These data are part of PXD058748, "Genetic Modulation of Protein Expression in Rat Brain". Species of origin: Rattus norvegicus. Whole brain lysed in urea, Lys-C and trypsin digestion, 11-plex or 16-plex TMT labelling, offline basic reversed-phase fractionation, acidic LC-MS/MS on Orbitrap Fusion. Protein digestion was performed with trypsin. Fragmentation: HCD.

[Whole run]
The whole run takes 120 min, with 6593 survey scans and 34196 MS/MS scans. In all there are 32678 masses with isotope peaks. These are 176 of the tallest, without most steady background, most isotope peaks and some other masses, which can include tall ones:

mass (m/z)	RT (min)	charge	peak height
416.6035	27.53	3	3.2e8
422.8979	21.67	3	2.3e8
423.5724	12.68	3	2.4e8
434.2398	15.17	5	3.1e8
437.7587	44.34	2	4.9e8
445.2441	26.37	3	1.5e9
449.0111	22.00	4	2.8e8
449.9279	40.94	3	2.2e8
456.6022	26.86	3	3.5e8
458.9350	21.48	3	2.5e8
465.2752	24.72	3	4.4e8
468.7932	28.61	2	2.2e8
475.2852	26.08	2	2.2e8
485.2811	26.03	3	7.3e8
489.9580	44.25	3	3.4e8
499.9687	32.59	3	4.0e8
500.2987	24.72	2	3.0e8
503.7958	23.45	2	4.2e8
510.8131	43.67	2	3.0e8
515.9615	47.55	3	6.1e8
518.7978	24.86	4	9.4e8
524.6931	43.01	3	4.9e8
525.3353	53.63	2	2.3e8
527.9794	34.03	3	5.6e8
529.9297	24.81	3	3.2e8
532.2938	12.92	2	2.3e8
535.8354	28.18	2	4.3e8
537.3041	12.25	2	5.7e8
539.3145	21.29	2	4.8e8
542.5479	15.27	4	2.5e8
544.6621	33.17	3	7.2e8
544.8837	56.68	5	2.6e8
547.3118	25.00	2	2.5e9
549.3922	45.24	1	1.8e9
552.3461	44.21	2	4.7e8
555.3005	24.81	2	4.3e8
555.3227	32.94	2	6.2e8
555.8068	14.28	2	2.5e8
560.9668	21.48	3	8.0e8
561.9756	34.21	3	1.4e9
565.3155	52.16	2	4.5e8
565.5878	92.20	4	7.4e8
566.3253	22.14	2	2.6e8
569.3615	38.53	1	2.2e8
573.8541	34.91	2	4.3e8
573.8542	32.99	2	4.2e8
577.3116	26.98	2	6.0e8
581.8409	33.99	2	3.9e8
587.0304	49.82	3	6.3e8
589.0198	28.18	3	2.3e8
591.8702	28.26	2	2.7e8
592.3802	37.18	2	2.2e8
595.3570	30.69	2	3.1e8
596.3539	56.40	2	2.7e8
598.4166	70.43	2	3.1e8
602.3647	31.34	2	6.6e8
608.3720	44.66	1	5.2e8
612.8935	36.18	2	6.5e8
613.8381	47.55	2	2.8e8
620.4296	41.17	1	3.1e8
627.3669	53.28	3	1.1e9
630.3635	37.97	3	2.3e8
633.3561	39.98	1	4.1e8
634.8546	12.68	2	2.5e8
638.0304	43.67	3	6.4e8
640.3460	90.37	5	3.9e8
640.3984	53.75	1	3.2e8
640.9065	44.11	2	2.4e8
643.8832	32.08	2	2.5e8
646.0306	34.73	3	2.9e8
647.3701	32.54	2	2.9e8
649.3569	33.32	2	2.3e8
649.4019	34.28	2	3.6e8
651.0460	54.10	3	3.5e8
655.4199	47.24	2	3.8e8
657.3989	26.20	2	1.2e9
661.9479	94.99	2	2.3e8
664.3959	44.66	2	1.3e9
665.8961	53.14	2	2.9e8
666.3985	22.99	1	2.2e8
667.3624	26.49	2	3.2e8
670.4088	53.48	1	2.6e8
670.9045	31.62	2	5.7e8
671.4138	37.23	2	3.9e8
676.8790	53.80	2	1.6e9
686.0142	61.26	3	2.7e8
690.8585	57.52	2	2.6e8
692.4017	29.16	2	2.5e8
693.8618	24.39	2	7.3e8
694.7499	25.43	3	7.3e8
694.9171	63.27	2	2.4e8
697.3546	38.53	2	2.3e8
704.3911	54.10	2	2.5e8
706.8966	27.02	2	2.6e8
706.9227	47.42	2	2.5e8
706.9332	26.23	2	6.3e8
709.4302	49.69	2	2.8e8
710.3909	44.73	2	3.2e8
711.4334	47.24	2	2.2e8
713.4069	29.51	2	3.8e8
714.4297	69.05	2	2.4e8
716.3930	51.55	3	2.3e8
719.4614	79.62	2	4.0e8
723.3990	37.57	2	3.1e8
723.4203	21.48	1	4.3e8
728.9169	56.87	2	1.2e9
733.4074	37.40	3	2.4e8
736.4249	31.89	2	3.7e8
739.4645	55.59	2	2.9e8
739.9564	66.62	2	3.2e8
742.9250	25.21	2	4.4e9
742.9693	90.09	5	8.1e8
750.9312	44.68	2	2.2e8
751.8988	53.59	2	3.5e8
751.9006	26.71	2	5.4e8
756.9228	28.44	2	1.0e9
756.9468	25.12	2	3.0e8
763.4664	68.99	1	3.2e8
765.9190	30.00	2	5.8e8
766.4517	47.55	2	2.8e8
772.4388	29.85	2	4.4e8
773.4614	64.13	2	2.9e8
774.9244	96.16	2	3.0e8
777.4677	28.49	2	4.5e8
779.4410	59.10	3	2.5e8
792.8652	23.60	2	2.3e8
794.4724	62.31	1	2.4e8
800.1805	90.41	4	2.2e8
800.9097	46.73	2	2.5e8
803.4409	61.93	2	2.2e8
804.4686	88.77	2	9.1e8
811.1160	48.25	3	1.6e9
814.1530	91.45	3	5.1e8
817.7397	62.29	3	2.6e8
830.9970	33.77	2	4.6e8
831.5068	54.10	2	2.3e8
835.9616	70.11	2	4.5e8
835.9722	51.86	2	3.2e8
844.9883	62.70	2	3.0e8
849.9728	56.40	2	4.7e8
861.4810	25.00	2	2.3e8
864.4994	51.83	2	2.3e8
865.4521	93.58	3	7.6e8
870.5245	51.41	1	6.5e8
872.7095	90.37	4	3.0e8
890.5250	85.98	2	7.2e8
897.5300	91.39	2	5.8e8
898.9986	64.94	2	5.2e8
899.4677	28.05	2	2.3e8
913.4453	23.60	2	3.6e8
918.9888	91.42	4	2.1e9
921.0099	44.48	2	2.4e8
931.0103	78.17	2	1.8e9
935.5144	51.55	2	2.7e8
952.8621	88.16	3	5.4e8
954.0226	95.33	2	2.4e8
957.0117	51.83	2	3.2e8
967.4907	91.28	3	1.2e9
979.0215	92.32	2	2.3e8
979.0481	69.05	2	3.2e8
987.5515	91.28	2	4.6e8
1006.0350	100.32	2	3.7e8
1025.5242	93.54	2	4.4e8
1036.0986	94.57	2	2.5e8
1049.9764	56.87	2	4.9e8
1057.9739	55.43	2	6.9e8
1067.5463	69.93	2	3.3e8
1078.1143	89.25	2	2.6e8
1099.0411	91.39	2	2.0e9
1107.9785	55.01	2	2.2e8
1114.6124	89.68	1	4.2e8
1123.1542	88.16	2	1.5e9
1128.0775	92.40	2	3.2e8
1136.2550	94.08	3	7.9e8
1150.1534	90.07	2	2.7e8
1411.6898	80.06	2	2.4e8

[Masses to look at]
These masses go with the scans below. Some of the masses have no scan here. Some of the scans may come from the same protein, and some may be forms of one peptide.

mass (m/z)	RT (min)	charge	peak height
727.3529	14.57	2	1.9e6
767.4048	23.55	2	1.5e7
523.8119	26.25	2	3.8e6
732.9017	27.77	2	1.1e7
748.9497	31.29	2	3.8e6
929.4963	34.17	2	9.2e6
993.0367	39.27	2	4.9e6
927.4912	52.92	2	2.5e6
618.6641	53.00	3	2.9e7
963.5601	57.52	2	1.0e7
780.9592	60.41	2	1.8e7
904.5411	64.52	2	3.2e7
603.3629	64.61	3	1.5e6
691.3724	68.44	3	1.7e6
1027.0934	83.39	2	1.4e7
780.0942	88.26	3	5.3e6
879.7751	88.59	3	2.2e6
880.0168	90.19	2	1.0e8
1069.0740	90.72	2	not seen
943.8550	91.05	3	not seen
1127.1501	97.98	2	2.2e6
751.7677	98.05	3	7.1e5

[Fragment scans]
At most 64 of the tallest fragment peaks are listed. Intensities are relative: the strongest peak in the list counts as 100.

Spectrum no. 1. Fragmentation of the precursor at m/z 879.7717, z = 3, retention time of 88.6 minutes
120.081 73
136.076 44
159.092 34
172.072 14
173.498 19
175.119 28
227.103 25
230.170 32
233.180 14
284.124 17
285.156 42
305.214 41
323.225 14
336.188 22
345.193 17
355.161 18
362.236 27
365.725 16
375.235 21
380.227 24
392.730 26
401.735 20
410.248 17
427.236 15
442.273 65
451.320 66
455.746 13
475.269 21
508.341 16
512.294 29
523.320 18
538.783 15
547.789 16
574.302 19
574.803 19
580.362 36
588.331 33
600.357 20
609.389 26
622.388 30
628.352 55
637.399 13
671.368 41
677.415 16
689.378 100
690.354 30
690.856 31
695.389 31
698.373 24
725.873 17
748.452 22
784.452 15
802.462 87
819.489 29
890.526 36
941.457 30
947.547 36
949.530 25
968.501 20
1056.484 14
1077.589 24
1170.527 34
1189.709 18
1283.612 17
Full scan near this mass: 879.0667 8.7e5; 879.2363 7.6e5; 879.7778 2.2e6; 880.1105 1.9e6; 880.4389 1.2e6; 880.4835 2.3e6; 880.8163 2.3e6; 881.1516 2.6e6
Fragment assignments:
- 120.08: Imm-F
- 136.08: Imm-Y
- 159.09: Imm-W
- 175.12: y1
- 305.21: cleaved tag
- 362.24: b1
- 375.24: y3
- 512.29: y4
- 588.33: b3
- 671.37: b4-H2O
- 689.38: b4
- 698.37: y5
- 784.45: b5-H2O
- 802.46: b5
- 941.46: y7
- 949.53: b6
- 1056.48: y8
- 1077.59: b8
- 1170.53: y9
- 1283.61: y10
Peptide matches:
- [TMTpro]-GPETLFAGYNLNDNEWHTVR | secure, 99%
Source protein: Neurexin-1 (Nrxn1, Q63372)

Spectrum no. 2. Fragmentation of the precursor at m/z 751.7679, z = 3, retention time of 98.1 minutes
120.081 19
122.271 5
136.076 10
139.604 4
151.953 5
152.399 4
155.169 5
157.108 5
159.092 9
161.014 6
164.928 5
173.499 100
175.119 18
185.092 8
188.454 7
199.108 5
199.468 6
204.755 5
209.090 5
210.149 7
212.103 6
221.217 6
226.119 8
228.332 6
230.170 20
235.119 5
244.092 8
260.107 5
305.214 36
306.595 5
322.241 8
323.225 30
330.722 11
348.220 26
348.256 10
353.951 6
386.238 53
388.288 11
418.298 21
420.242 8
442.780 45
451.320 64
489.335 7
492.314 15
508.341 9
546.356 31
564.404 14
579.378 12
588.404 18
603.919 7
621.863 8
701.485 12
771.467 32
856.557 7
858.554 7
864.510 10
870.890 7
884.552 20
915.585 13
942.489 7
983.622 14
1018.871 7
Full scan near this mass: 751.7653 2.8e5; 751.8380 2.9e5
Fragment assignments:
- 120.08: Imm-F
- 226.12: int AGP
- 244.09: int DGA
- 305.21: cleaved tag
- 418.30: b1
- 451.32: y1
- 489.34: b2
- 546.36: b3
- 579.38: y3
- 771.47: b5
- 856.56: a6
- 864.51: y6
- 884.55: b6
- 983.62: b7
Peptide matches:
- [TMTpro]-LAGPQLVQMFIGDGAK[TMTpro] | secure, 99%
Source protein: 26S proteasome regulatory subunit 6A (Psmc3, Q63569)

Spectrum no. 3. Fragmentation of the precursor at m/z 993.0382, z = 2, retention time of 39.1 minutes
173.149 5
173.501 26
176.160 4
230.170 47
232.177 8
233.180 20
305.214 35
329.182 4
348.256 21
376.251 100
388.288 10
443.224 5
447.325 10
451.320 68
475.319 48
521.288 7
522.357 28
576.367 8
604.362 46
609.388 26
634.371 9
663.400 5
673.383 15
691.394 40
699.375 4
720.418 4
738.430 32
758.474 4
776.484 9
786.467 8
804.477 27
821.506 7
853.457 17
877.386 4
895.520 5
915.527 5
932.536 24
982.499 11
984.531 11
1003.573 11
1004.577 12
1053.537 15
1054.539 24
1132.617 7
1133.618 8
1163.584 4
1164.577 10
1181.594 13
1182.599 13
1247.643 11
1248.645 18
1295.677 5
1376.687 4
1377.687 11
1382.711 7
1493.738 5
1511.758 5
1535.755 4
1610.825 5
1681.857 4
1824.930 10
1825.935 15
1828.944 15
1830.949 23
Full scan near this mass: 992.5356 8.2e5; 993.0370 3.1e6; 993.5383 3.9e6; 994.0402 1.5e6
Fragment assignments:
- 305.21: cleaved tag
- 329.18: int SIQ
- 348.26: a1
- 376.25: b1
- 447.33: a2
- 451.32: y1
- 475.32: b2
- 522.36: y2
- 576.37: a3
- 604.36: b3
- 609.39: y3
- 663.40: a4
- 673.38: b4-H2O
- 691.39: b4
- 720.42: y4-H2O
- 738.43: y4
- 776.48: a5
- 786.47: b5-H2O
- 804.48: b5
- 853.46: y5
- 932.54: b6
- 982.50: y6
- 984.53: parent-NH3++
- 1003.57: b7
- 1004.58: b7 M+1
- 1053.54: y7
- 1132.62: b8
- 1133.62: b8 M+1
- 1163.58: y8-H2O
- 1164.58: y8-NH3
- 1181.59: y8
- 1182.60: y8 M+1
- 1247.64: b9
- 1376.69: b10
- 1493.74: y11-NH3
Peptide matches:
- [TMTpro]-AVESIQAEDESAK[TMTpro] | secure, 99%
Source protein: E3 ubiquitin-protein transferase MAEA (Maea, Q5RKJ1)

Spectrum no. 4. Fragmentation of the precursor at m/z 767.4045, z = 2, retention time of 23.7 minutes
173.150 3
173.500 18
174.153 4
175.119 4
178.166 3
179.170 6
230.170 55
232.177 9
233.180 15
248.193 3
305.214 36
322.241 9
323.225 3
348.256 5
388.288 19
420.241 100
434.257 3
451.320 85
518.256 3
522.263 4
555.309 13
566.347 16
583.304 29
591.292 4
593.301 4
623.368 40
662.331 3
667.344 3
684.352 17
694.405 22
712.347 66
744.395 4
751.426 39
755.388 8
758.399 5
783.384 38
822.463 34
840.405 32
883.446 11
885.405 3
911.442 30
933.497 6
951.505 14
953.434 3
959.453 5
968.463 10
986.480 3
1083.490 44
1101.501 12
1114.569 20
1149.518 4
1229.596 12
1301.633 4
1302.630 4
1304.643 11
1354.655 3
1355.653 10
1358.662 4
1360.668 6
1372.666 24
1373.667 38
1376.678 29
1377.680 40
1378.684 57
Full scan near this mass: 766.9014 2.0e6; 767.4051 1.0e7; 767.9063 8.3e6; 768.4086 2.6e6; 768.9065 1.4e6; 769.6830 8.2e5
Fragment assignments:
- 305.21: cleaved tag
- 420.24: b1
- 451.32: y1
- 555.31: a2
- 566.35: y2
- 583.30: b2
- 623.37: y3
- 684.35: a3
- 694.41: y4
- 712.35: b3
- 751.43: y5
- 755.39: a4
- 758.40: parent-H2O++
- 783.38: b4
- 822.46: y6
- 840.41: b5
- 883.45: a6
- 911.44: b6
- 933.50: y7-H2O
- 951.51: y7
- 968.46: b7
- 1083.49: b8
- 1114.57: y8
Peptide matches:
- [TMTpro]-DYEAGAGDK[TMTpro] | secure, 99%
Source protein: Cortactin-binding protein 2 (Cttnbp2, Q2IBD4)

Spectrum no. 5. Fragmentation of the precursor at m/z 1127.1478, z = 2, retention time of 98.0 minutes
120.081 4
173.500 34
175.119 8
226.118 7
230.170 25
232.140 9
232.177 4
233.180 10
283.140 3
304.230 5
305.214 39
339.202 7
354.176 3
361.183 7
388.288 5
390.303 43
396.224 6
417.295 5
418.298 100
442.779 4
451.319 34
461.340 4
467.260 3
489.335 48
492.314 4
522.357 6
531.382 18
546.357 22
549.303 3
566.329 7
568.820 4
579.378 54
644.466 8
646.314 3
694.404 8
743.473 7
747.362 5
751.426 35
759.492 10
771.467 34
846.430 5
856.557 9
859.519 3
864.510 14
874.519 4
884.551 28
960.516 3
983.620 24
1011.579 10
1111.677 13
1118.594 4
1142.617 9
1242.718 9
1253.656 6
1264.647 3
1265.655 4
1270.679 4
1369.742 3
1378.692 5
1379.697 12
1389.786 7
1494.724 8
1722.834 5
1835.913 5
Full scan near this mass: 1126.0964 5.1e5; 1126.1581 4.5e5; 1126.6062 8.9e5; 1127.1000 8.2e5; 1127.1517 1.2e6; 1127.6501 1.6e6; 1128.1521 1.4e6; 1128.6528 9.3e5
Same neutral mass as scan 2, in a different charge state and at about the same time. Recurring here: scan 2's b2, b3, b5, b6, b7, y1, y3 and y6.
Fragment assignments:
- 120.08: Imm-F
- 226.12: int PQ
- 283.14: int GPQ
- 305.21: cleaved tag
- 339.20: int PQL
- 354.18: int AGPQ
- 390.30: a1
- 396.22: int GPQL
- 418.30: b1
- 451.32: y1
- 461.34: a2
- 489.34: b2
- 522.36: y2
- 546.36: b3
- 566.33: int PQLVQ
- 579.38: y3
- 694.40: y4
- 743.47: a5
- 751.43: y5
- 771.47: b5
- 856.56: a6
- 864.51: y6
- 884.55: b6
- 983.62: b7
- 1011.58: y7
- 1111.68: b8
- 1142.62: y8
- 1242.72: b9
- 1253.66: y9-NH3
- 1270.68: y9
- 1369.74: y10
- 1389.79: b10
Peptide matches:
- [TMTpro]-LAGPQLVQMFIGDGAK[TMTpro] | secure, 99%
Source protein: 26S proteasome regulatory subunit 6A (Psmc3, Q63569)

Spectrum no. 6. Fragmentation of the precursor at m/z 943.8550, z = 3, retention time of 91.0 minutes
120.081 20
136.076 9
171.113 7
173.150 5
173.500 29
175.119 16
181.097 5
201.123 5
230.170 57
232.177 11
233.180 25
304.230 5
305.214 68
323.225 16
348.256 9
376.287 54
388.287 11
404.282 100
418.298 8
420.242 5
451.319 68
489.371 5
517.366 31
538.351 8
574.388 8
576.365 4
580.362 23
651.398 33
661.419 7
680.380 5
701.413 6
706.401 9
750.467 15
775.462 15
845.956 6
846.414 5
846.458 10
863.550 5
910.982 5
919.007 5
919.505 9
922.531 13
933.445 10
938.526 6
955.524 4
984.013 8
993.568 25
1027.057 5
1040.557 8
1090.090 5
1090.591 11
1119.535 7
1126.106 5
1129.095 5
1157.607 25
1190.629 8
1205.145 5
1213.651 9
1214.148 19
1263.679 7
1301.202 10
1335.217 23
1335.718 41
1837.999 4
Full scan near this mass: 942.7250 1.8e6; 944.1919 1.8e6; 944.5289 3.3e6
Fragment assignments:
- 120.08: Imm-F
- 171.11: int IG
- 201.12: int TV
- 305.21: cleaved tag
- 376.29: a1
- 404.28: b1
- 451.32: y1
- 489.37: a2
- 517.37: b2
- 574.39: b3
- 580.36: y2
- 651.40: y3
- 661.42: b4
- 750.47: y4
- 775.46: b5
- 845.96: b13++
- 846.46: b13++ M+1
- 863.55: y5
- 919.01: y13++
- 919.51: y13++ M+1
- 922.53: b6
- 984.01: b15++
- 993.57: b7
- 1040.56: b16++
- 1090.09: b17++
- 1090.59: b17++ M+1
- 1213.65: y19++
- 1214.15: y19++ M+1
Peptide matches:
- [TMTpro]-VIGSNFAPTVERDEFLVAEK[TMTpro] | secure, 99%
Source protein: Tubulin gamma complex component 3 (Tubgcp3, A0A8I6GLP6)

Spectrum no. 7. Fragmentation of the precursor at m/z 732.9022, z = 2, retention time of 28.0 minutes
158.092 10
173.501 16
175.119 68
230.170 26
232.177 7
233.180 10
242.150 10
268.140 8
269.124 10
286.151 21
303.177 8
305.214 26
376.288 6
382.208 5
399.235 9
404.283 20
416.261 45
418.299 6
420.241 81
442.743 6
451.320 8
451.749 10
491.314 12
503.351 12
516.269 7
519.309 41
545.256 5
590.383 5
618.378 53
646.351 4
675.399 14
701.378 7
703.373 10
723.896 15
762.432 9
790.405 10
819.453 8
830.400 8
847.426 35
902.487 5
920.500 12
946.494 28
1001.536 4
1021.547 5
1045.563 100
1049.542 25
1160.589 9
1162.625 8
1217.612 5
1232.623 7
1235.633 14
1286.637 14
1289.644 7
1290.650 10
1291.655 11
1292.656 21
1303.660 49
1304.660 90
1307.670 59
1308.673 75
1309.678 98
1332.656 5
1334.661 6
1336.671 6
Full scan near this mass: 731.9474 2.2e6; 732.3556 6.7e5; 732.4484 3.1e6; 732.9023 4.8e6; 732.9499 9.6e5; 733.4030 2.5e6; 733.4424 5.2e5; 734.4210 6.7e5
Fragment assignments:
- 158.09: y1-NH3
- 175.12: y1
- 242.15: int LQ
- 286.15: y2-NH3
- 303.18: y2
- 305.21: cleaved tag
- 399.24: y3-NH3
- 416.26: y3
- 420.24: b1
- 491.31: a2
- 519.31: b2
- 590.38: a3
- 618.38: b3
- 646.35: y5
- 675.40: b4
- 703.37: y6
- 723.90: parent-H2O++
- 762.43: b5
- 790.41: y7
- 819.45: b6
- 830.40: y8-NH3
- 847.43: y8
- 902.49: b7-H2O
- 920.50: b7
- 946.49: y9
- 1021.55: a8
- 1045.56: y10
- 1049.54: b8
- 1162.63: b9
Peptide matches:
- [TMTpro]-DVVGSGTELQR | secure, 99%
Source protein: BCAS3 microtubule associated cell migration factor (Bcas3, A0A8I6A420)

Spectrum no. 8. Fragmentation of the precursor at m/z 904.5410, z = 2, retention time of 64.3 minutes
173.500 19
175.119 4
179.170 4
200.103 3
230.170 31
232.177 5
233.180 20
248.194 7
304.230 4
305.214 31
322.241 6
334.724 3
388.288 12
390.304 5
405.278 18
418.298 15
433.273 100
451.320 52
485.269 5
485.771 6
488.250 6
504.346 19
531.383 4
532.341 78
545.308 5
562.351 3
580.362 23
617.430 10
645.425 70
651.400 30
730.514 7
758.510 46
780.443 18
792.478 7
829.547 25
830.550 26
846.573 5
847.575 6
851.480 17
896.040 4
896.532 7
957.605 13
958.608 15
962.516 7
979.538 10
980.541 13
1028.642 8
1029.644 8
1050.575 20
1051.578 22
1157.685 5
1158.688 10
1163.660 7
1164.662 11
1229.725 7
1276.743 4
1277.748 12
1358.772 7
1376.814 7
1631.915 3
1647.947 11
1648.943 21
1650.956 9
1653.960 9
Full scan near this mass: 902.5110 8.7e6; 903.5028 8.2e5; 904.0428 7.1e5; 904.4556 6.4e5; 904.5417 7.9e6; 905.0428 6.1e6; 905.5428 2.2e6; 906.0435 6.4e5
Fragment assignments:
- 200.10: int AQ
- 305.21: cleaved tag
- 405.28: a1
- 433.27: b1
- 451.32: y1
- 504.35: a2
- 532.34: b2
- 562.35: y2-H2O
- 580.36: y2
- 617.43: a3
- 645.43: b3
- 651.40: y3
- 730.51: a4
- 758.51: b4
- 780.44: y4
- 829.55: b5
- 830.55: b5 M+1
- 851.48: y5
- 957.61: b6
- 958.61: b6 M+1
- 962.52: y6-NH3
- 979.54: y6
- 1028.64: b7
- 1029.64: b7 M+1
- 1050.58: y7
- 1051.58: y7 M+1
- 1157.69: b8
- 1163.66: y8
- 1276.74: y9
Peptide matches:
- [TMTpro]-QVLLAQAEAEK[TMTpro] | secure, 99%
Source protein: Flotillin-2 (Flot2, Q9Z2S9)

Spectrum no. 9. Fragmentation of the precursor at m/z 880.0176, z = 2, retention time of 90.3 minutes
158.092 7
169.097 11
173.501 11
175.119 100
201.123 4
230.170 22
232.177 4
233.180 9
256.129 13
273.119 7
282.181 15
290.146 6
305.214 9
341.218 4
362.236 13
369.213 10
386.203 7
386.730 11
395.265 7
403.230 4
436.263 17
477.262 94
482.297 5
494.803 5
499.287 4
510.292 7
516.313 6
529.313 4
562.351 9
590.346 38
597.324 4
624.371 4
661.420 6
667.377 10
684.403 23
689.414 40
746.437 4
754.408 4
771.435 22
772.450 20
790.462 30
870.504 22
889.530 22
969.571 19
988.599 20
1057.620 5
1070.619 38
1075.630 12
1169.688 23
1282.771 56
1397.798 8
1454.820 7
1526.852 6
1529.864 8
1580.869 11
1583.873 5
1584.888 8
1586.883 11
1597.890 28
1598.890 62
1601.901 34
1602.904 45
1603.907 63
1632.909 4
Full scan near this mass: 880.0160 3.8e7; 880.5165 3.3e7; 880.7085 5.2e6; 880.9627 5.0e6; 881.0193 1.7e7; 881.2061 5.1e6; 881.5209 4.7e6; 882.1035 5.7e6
Fragment assignments:
- 158.09: y1-NH3
- 169.10: int PA
- 175.12: y1
- 201.12: int VT
- 256.13: int SPA
- 273.12: y2-NH3
- 282.18: int PAL
- 290.15: y2
- 305.21: cleaved tag
- 362.24: b1
- 369.21: int SPAL
- 386.20: y3-NH3
- 395.27: int PALL
- 403.23: y3
- 477.26: b2
- 499.29: y4-NH3
- 510.29: int PALLD
- 516.31: y4
- 562.35: a3
- 590.35: b3
- 661.42: a4
- 667.38: y6-NH3
- 684.40: y6
- 689.41: b4
- 754.41: y7-NH3
- 771.44: y7
- 772.45: b5-H2O
- 790.46: b5
- 870.50: y8
- 889.53: b6
- 969.57: y9
- 988.60: b7
- 1057.62: b8-H2O
- 1070.62: y10
- 1075.63: b8
- 1169.69: y11
- 1282.77: y12
- 1397.80: y13
Peptide matches:
- [TMTpro]-GDIVTVVSPALLDR | secure, 99%
Source protein: Cadherin-13 (Cdh13, F1M7X3)

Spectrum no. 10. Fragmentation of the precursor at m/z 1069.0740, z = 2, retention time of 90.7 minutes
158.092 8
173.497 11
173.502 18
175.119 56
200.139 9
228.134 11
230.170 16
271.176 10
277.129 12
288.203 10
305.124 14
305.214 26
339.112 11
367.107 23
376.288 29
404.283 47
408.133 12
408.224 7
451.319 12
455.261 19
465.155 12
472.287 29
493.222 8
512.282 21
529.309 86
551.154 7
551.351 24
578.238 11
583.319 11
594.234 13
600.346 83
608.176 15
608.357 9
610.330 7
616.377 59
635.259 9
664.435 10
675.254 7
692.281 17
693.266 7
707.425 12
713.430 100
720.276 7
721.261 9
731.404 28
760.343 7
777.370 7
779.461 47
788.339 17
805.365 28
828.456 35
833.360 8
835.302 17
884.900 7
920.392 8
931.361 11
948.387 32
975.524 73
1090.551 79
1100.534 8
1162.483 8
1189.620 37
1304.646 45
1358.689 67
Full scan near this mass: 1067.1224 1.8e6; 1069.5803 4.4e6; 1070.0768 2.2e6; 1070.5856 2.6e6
Fragment assignments:
- 158.09: y1-NH3
- 175.12: y1
- 271.18: y2-NH3
- 288.20: y2
- 305.21: cleaved tag
- 376.29: a1
- 404.28: b1
- 551.35: b2
- 616.38: y6
- 664.44: b3
- 731.40: y7
- 779.46: b4
- 1358.69: y13
Peptide matches:
- [TMTpro]-VFLDPNTLSDDGTVALR | secure, 99%
Source protein: Prolyl endopeptidase (Prep, O70196)

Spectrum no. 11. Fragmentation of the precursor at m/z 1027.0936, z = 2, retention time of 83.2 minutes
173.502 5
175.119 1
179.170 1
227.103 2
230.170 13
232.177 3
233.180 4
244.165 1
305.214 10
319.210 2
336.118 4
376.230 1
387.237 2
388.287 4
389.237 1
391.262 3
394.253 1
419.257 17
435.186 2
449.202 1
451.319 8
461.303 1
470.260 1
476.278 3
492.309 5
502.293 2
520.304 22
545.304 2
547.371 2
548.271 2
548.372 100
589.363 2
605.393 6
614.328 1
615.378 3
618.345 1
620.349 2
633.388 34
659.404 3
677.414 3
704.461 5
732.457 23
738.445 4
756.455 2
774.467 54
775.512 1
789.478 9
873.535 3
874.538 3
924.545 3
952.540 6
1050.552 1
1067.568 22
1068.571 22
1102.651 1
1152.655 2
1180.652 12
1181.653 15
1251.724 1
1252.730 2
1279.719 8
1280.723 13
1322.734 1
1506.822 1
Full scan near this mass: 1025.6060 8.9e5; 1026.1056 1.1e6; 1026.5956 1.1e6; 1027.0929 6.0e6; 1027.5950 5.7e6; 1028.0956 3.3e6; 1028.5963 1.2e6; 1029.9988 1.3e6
Fragment assignments:
- 227.10: int PE
- 305.21: cleaved tag
- 336.12: int GYD
- 391.26: a1
- 419.26: b1
- 435.19: int VGYD
- 449.20: int GYDL
- 451.32: y1
- 492.31: a2
- 502.29: b2-H2O
- 520.30: b2
- 548.37: y2
- 605.39: a3
- 615.38: b3-H2O
- 633.39: b3
- 659.40: y3-H2O
- 677.41: y3
- 704.46: a4
- 732.46: b4
- 756.46: y4-H2O
- 774.47: y4
- 789.48: b5
- 873.54: y5
- 874.54: y5 M+1
- 924.55: a6
- 952.54: b6
- 1067.57: b7
- 1068.57: b7 M+1
- 1152.66: a8
- 1180.65: b8
- 1181.65: b8 M+1
- 1251.72: a9
- 1252.73: a9 M+1
- 1279.72: b9
Peptide matches:
- [TMTpro]-NTLVGYDLVPEPK[TMTpro] | secure, 99%
Source protein: Cytochrome c oxidase subunit 5A, mitochondrial (Cox5a, P11240)

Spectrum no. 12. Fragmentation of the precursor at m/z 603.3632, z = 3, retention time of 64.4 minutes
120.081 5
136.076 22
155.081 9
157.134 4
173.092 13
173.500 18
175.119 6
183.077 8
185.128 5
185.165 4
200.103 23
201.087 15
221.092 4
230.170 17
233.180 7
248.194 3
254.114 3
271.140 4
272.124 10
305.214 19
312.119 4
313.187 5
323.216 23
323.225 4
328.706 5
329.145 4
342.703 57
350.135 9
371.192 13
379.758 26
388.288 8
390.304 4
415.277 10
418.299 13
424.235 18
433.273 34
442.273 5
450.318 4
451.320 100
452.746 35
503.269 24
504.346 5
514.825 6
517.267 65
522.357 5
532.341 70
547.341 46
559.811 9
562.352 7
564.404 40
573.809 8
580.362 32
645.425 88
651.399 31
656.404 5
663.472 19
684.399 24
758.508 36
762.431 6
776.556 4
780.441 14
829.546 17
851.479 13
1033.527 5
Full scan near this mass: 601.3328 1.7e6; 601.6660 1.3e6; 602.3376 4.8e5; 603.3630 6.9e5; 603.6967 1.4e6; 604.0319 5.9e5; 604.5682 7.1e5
Same neutral mass as scan 8, in a different charge state and at about the same time. Recurring here: scan 8's b3, b4, b5, y1, y2, y3, y4 and y5.
Fragment assignments:
- 254.11: int AEA-H2O
- 271.14: int AQA
- 272.12: int AEA
- 305.21: cleaved tag
- 313.19: int LAQ
- 329.15: int QAE
- 433.27: b1
- 451.32: y1
- 504.35: a2
- 532.34: b2
- 562.35: y2-H2O
- 580.36: y2
- 645.43: b3
- 651.40: y3
- 758.51: b4
- 762.43: y4-H2O
- 780.44: y4
- 829.55: b5
- 851.48: y5
Peptide matches:
- [TMTpro]-QVLLAQAEAEK[TMTpro] | secure, 99%
Source protein: Flotillin-2 (Flot2, Q9Z2S9)

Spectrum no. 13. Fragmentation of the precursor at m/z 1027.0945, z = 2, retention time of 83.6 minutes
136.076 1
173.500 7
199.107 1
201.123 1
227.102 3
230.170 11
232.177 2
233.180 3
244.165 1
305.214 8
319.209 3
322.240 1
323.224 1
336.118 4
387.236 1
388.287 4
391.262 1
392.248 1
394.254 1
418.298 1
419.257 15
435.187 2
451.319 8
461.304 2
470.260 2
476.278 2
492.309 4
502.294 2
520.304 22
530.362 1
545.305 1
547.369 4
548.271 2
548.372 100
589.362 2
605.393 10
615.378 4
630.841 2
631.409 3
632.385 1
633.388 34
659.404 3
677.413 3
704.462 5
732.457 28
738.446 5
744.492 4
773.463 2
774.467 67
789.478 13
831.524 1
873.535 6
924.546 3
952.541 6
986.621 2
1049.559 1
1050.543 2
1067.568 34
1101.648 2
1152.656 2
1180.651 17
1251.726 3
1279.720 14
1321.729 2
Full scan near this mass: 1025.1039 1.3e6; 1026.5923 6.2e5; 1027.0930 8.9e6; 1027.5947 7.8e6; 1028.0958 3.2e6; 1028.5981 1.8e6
The same precursor as scan 11 and at about the same time. The peaks in common include that scan's b7, b8, b9, y1, y2, y3, y4 and y5.
Fragment assignments:
- 136.08: Imm-Y
- 199.11: int PE-CO
- 227.10: int PE
- 305.21: cleaved tag
- 336.12: int GYD
- 391.26: a1
- 419.26: b1
- 435.19: int VGYD
- 451.32: y1
- 492.31: a2
- 502.29: b2-H2O
- 520.30: b2
- 530.36: y2-H2O
- 548.37: y2
- 605.39: a3
- 615.38: b3-H2O
- 633.39: b3
- 659.40: y3-H2O
- 677.41: y3
- 704.46: a4
- 732.46: b4
- 774.47: y4
- 789.48: b5
- 873.54: y5
- 924.55: a6
- 952.54: b6
- 986.62: y6
- 1049.56: b7-H2O
- 1050.54: b7-NH3
- 1067.57: b7
- 1101.65: y7
- 1152.66: a8
- 1180.65: b8
- 1251.73: a9
- 1279.72: b9
- 1321.73: y9
Peptide matches:
- [TMTpro]-NTLVGYDLVPEPK[TMTpro] | secure, 99%
Source protein: Cytochrome c oxidase subunit 5A, mitochondrial (Cox5a, P11240)

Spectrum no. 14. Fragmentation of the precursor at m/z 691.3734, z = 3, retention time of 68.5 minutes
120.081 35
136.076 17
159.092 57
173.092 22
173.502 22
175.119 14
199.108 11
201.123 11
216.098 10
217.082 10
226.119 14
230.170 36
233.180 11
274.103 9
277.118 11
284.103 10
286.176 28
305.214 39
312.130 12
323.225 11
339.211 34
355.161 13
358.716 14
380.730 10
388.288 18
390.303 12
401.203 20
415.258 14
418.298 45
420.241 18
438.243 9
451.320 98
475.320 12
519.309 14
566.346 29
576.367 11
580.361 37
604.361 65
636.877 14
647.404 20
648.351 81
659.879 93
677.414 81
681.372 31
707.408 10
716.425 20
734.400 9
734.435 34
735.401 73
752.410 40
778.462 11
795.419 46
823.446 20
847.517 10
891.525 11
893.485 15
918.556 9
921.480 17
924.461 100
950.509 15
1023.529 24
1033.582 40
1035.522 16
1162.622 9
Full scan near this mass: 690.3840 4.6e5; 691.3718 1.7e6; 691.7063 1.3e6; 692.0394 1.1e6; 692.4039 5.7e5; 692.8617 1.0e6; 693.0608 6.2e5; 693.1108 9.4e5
Fragment assignments:
- 120.08: Imm-F
- 274.10: int GDT
- 305.21: cleaved tag
- 339.21: y3++
- 380.73: y4-H2O++
- 420.24: b1
- 438.24: y5-H2O++
- 451.32: y1
- 519.31: b2
- 580.36: y2
- 648.35: b3
- 677.41: y3
- 778.46: y4
- 795.42: b4
- 893.49: y5
- 924.46: b5
- 950.51: y6
- 1023.53: b6
Peptide matches:
- [TMTpro]-DVEFEVVGDTPEK[TMTpro] | secure, 99%
Source protein: SUMO-activating enzyme subunit 2 (Uba2, B1WC32)

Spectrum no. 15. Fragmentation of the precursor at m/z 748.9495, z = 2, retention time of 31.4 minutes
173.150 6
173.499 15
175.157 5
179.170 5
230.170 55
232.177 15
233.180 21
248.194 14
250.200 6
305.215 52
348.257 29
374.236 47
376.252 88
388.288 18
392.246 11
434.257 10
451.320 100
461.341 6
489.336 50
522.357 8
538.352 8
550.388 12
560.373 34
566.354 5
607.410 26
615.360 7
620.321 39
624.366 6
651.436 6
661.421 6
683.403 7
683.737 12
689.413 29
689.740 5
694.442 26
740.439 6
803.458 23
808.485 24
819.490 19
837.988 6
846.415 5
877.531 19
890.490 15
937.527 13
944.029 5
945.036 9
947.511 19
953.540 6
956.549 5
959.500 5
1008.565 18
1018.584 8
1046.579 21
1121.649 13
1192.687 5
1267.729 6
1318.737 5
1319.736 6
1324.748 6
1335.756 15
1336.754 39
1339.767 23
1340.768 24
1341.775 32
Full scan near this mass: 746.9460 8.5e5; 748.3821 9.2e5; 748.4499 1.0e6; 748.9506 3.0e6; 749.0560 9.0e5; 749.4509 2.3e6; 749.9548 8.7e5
Fragment assignments:
- 305.22: cleaved tag
- 348.26: a1
- 376.25: b1
- 451.32: y1
- 461.34: a2
- 489.34: b2
- 550.39: y2
- 560.37: b3
- 607.41: y3
- 661.42: a4
- 689.41: b4
- 694.44: y4
- 740.44: parent-NH3++
- 803.46: b5
- 808.49: y5
- 890.49: b6
- 937.53: y6
- 947.51: b7
- 1008.57: y7
- 1018.58: a8
- 1046.58: b8
- 1121.65: y8
Peptide matches:
- [TMTpro]-ALAENSGVK[TMTpro] | secure, 99%
Source protein: T-complex protein 1 subunit theta (Cct8, D4ACB8)

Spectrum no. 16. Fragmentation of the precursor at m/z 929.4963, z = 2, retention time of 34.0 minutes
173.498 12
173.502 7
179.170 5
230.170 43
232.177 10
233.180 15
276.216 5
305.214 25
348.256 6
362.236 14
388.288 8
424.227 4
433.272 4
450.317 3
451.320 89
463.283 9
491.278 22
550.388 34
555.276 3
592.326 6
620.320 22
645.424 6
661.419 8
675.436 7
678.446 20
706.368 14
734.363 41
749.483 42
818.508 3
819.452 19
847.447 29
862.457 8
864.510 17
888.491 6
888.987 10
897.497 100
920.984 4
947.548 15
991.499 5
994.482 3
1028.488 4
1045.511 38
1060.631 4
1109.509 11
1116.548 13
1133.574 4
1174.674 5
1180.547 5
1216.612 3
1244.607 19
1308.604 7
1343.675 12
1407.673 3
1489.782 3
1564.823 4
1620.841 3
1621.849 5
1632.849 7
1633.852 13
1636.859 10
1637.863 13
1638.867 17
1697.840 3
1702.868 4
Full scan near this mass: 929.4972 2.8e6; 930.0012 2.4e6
Fragment assignments:
- 305.21: cleaved tag
- 362.24: b1
- 451.32: y1
- 463.28: a2
- 491.28: b2
- 550.39: y2
- 592.33: a3
- 620.32: b3
- 661.42: y3-NH3
- 678.45: y3
- 706.37: a4
- 734.36: b4
- 749.48: y4
- 819.45: a5
- 847.45: b5
- 864.51: y5
- 897.50: parent-CH4SO++
- 920.98: parent-NH3++
- 947.55: y6-CH4SO
- 994.48: b6
- 1045.51: b7-CH4SO
- 1060.63: y7-CH4SO
- 1109.51: b7
- 1116.55: b8-CH4SO
- 1174.67: y8-CH4SO
- 1180.55: b8
- 1244.61: b9-CH4SO
- 1308.60: b9
- 1343.68: b10-CH4SO
- 1407.67: b10
Peptide matches:
- [TMTpro]-GEENLM[Oxidation]DAQVK[TMTpro] | secure, 99%
Source protein: T-complex protein 1 subunit theta (Cct8, D4ACB8)

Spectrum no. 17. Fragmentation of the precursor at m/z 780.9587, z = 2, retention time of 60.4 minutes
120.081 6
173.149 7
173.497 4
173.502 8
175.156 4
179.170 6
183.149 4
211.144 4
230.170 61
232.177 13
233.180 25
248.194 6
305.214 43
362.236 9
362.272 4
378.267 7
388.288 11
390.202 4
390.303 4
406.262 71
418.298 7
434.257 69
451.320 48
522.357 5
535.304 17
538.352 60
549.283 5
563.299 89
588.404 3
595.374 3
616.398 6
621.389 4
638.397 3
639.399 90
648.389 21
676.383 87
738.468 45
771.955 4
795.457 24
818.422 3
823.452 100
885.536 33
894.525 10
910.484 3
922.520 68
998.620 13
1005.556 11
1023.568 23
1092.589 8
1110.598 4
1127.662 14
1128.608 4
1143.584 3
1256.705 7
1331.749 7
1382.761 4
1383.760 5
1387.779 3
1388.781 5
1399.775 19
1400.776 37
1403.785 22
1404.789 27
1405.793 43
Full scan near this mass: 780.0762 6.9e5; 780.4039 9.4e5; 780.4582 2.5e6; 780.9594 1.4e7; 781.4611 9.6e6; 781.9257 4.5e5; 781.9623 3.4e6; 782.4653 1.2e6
Fragment assignments:
- 120.08: Imm-F
- 305.21: cleaved tag
- 390.20: int ELF
- 406.26: a1
- 434.26: b1
- 451.32: y1
- 535.30: a2
- 538.35: y2
- 563.30: b2
- 621.39: y3-H2O
- 639.40: y3
- 648.39: a3
- 676.38: b3
- 738.47: y4
- 771.96: parent-H2O++
- 795.46: a4
- 823.45: b4
- 885.54: y5
- 894.53: a5
- 922.52: b5
- 998.62: y6
- 1005.56: b6-H2O
- 1023.57: b6
- 1092.59: b7-H2O
- 1110.60: b7
- 1127.66: y7
Peptide matches:
- [TMTpro]-EELFVTSK[TMTpro] | secure, 99%
Source protein: Aldo-keto reductase family 1 member A1 (Akr1a1, P51635)

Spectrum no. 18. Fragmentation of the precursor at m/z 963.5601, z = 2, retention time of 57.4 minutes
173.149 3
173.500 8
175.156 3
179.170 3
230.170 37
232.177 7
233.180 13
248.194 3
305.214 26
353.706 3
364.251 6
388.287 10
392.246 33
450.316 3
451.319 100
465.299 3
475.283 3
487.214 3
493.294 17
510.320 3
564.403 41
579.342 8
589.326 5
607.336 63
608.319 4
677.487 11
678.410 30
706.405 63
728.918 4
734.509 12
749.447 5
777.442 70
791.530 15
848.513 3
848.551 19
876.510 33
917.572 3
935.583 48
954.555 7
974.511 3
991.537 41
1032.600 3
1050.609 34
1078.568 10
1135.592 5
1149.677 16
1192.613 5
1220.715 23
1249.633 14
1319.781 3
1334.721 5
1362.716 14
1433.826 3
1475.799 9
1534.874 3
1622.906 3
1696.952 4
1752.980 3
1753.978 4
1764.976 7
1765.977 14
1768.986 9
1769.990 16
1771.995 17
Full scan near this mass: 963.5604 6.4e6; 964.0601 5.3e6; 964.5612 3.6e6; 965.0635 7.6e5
Fragment assignments:
- 305.21: cleaved tag
- 364.25: a1
- 392.25: b1
- 451.32: y1
- 465.30: a2
- 475.28: b2-H2O
- 493.29: b2
- 564.40: y2
- 579.34: a3
- 589.33: b3-H2O
- 607.34: b3
- 677.49: y3
- 678.41: a4
- 706.41: b4
- 734.51: y4
- 749.45: a5
- 777.44: b5
- 791.53: y5
- 848.51: a6
- 848.55: y6
- 876.51: b6
- 917.57: y7-H2O
- 935.58: y7
- 954.56: parent-H2O++
- 974.51: b7-NH3
- 991.54: b7
- 1032.60: y8-H2O
- 1050.61: y8
- 1078.57: b8
- 1135.59: b9
- 1149.68: y9
- 1192.61: b10
- 1220.72: y10
- 1249.63: b11
- 1319.78: y11
- 1334.72: a12
- 1362.72: b12
- 1433.83: y12
- 1475.80: b13
- 1534.87: y13
Peptide matches:
- [TMTpro]-STNVAVDSGGGLLK[TMTpro] | probable, 90%

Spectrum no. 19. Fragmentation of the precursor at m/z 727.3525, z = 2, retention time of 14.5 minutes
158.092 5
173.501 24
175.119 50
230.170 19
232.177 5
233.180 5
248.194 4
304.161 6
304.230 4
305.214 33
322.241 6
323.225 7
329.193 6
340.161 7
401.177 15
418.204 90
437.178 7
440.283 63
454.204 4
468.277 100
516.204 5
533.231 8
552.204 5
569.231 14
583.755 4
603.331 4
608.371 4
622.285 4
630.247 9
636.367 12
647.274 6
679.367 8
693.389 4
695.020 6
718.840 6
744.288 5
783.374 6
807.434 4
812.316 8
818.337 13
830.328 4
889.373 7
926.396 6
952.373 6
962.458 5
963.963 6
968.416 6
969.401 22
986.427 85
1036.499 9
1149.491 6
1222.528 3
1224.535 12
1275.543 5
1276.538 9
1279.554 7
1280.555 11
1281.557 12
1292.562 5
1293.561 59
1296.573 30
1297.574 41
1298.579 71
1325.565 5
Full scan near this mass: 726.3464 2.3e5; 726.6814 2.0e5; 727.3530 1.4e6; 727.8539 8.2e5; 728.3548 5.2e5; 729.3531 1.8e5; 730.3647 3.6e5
Fragment assignments:
- 158.09: y1-NH3
- 175.12: y1
- 304.16: y2
- 305.21: cleaved tag
- 340.16: int PAGN
- 401.18: y3-NH3
- 418.20: y3
- 440.28: a1
- 454.20: int PAGNN
- 468.28: b1
- 516.20: y4-NH3
- 533.23: y4
- 569.23: int PAGNND
- 608.37: a3
- 630.25: y5-NH3
- 636.37: b3
- 647.27: y5
- 693.39: b4
- 718.84: parent-NH3++
- 744.29: y6-NH3
- 807.43: b5
- 818.34: y7
- 889.37: y8
- 968.42: y9-H2O
- 969.40: y9-NH3
- 986.43: y9
- 1036.50: b7
Peptide matches:
- [TMTpro]-YPAGNNDNER | secure, 99%
Source protein: Neurexin-1 (Nrxn1, Q63372)

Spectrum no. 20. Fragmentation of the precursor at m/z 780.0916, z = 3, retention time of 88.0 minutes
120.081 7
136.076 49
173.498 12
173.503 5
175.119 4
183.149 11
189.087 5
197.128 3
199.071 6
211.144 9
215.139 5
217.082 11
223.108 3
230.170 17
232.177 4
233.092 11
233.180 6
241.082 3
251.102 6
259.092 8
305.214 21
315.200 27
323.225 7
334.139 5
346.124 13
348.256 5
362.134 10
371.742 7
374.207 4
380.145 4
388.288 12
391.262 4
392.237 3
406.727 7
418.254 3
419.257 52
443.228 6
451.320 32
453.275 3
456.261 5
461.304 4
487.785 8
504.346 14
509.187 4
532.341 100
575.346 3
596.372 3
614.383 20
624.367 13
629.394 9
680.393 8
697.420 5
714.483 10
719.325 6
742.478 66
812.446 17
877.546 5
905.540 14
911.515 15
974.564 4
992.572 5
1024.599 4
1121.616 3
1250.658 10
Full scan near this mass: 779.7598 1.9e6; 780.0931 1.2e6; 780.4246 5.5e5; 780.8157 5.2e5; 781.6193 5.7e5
Fragment assignments:
- 136.08: Imm-Y
- 183.15: int LP-CO
- 189.09: int SE-CO
- 199.07: int SE-H2O
- 211.14: int LP
- 217.08: int SE
- 223.11: int YS-CO
- 233.09: int YS-H2O
- 241.08: int EE-H2O
- 251.10: int YS
- 259.09: int EE
- 305.21: cleaved tag
- 346.12: int SEE
- 362.13: int YSE-H2O
- 374.21: int PIY
- 380.15: int YSE
- 391.26: a1
- 419.26: b1
- 451.32: y1
- 504.35: a2
- 509.19: int YSEE
- 532.34: b2
- 596.37: y2-H2O
- 614.38: y2
- 629.39: b3
- 697.42: y3-CH4SO
- 714.48: a4
- 719.33: int PIYSEE
- 742.48: b4
- 812.45: y4-CH4SO
- 877.55: a5
- 905.54: b5
- 911.52: y5-CH4SO
- 974.56: b6-H2O
- 992.57: b6
- 1024.60: y6-CH4SO
- 1121.62: b7
- 1250.66: b8
Peptide matches:
- [TMTpro]-NLPIYSEEIVDM[Oxidation]YK[TMTpro] | probable, 90%
Source protein: Myosin-9 (Myh9, Q62812)

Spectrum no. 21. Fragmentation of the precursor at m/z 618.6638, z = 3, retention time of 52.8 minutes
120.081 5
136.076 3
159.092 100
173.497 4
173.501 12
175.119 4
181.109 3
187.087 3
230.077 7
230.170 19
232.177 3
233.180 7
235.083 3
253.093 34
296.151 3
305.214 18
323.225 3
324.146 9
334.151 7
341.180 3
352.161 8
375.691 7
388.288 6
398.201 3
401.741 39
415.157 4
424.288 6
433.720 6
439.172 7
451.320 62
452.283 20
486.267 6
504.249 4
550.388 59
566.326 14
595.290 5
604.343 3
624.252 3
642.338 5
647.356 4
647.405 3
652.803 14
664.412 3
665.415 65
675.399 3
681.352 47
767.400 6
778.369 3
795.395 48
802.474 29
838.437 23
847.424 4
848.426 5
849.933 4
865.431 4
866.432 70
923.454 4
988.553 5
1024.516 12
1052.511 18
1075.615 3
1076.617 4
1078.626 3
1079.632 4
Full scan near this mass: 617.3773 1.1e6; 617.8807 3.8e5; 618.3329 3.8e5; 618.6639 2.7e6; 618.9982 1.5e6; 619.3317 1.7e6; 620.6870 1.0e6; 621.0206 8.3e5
Fragment assignments:
- 120.08: Imm-F
- 159.09: Imm-W
- 230.08: int ND
- 253.09: int HD
- 296.15: int WH-CO
- 305.21: cleaved tag
- 324.15: int WH
- 352.16: int HDV
- 401.74: y4++
- 415.16: int NDNA
- 424.29: a1
- 439.17: int WHD
- 451.32: y1
- 452.28: b1
- 486.27: y5-NH3++
- 550.39: y2
- 566.33: b2
- 595.29: b7++
- 647.41: y3-H2O
- 652.80: b8++
- 665.42: y3
- 681.35: b3
- 767.40: a4
- 778.37: b4-NH3
- 795.40: b4
- 802.47: y4
- 838.44: a5
- 848.43: b5-H2O
- 866.43: b5
- 988.55: y5
- 1024.52: a6
- 1052.51: b6
Peptide matches:
- [TMTpro]-FNDNAWHDVK[TMTpro] | secure, 99%
Source protein: Neurexin-1 (Nrxn1, Q63372) (or a close relative)

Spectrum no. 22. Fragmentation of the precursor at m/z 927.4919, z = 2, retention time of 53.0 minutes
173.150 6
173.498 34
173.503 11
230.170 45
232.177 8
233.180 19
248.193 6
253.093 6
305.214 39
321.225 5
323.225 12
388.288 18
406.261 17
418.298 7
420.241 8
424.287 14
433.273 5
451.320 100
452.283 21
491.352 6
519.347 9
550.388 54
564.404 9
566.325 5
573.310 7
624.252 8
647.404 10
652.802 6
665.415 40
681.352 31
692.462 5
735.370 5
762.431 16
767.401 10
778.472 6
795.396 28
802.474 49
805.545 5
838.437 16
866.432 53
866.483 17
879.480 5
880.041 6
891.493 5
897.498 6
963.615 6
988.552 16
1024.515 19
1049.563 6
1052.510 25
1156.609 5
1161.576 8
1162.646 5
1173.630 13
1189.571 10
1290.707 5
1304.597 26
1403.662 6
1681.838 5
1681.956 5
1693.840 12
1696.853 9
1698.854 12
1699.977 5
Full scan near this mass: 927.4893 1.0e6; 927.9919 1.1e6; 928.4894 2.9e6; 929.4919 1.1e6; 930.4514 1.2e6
Same neutral mass as scan 21, in a different charge state and at about the same time. Shared peaks include that scan's b5, b6, b8++, y1, y2, y3, y4 and y5.
Fragment assignments:
- 253.09: int HD
- 305.21: cleaved tag
- 424.29: a1
- 451.32: y1
- 452.28: b1
- 550.39: y2
- 566.33: b2
- 647.40: y3-H2O
- 652.80: b8++
- 665.42: y3
- 681.35: b3
- 767.40: a4
- 795.40: b4
- 802.47: y4
- 838.44: a5
- 866.43: b5
- 988.55: y5
- 1024.52: a6
- 1052.51: b6
- 1156.61: y7-NH3
- 1161.58: a7
- 1173.63: y7
- 1189.57: b7
- 1304.60: b8
- 1403.66: b9
Peptide matches:
- [TMTpro]-FNDNAWHDVK[TMTpro] | secure, 99%
Source protein: Neurexin-1 (Nrxn1, Q63372) (or a close relative)

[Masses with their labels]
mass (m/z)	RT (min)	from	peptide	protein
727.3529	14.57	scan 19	[TMTpro]-YPAGNNDNER	Nrxn1
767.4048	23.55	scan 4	[TMTpro]-DYEAGAGDK[TMTpro]	Cttnbp2
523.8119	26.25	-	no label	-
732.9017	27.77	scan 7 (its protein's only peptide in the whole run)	[TMTpro]-DVVGSGTELQR	Bcas3 (rests on one peptide)
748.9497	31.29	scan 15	[TMTpro]-ALAENSGVK[TMTpro]	Cct8
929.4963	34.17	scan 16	[TMTpro]-GEENLM[Oxidation]DAQVK[TMTpro]	Cct8
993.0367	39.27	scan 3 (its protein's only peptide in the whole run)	[TMTpro]-AVESIQAEDESAK[TMTpro]	Maea (rests on one peptide)
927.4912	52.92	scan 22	[TMTpro]-FNDNAWHDVK[TMTpro]	Nrxn1 (or a close relative)
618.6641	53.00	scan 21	[TMTpro]-FNDNAWHDVK[TMTpro]	Nrxn1 (or a close relative)
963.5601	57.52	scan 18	[TMTpro]-STNVAVDSGGGLLK[TMTpro]	-
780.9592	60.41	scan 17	[TMTpro]-EELFVTSK[TMTpro]	Akr1a1
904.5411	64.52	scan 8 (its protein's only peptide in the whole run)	[TMTpro]-QVLLAQAEAEK[TMTpro]	Flot2 (rests on one peptide)
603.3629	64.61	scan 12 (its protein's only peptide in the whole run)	[TMTpro]-QVLLAQAEAEK[TMTpro]	Flot2 (rests on one peptide)
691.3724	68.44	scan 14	[TMTpro]-DVEFEVVGDTPEK[TMTpro]	Uba2
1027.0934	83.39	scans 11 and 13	[TMTpro]-NTLVGYDLVPEPK[TMTpro]	Cox5a
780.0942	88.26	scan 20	[TMTpro]-NLPIYSEEIVDM[Oxidation]YK[TMTpro]	Myh9
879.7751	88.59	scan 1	[TMTpro]-GPETLFAGYNLNDNEWHTVR	Nrxn1
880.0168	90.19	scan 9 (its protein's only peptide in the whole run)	[TMTpro]-GDIVTVVSPALLDR	Cdh13 (rests on one peptide)
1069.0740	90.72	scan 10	[TMTpro]-VFLDPNTLSDDGTVALR	Prep
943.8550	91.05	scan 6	[TMTpro]-VIGSNFAPTVERDEFLVAEK[TMTpro]	Tubgcp3
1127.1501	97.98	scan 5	[TMTpro]-LAGPQLVQMFIGDGAK[TMTpro]	Psmc3
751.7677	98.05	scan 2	[TMTpro]-LAGPQLVQMFIGDGAK[TMTpro]	Psmc3

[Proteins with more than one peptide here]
- Scans 1, 19, 21 and 22: 3 peptides of Neurexin-1 (Nrxn1, Q63372). These scans cover residues 378-387, 817-836 and 1260-1269 of its 1530 residues. 1 of the peptides could also come from a close relative.
- Scans 15 and 16: 2 peptides of T-complex protein 1 subunit theta (Cct8, D4ACB8). These scans cover residues 271-281 and 451-459 of its 548 residues.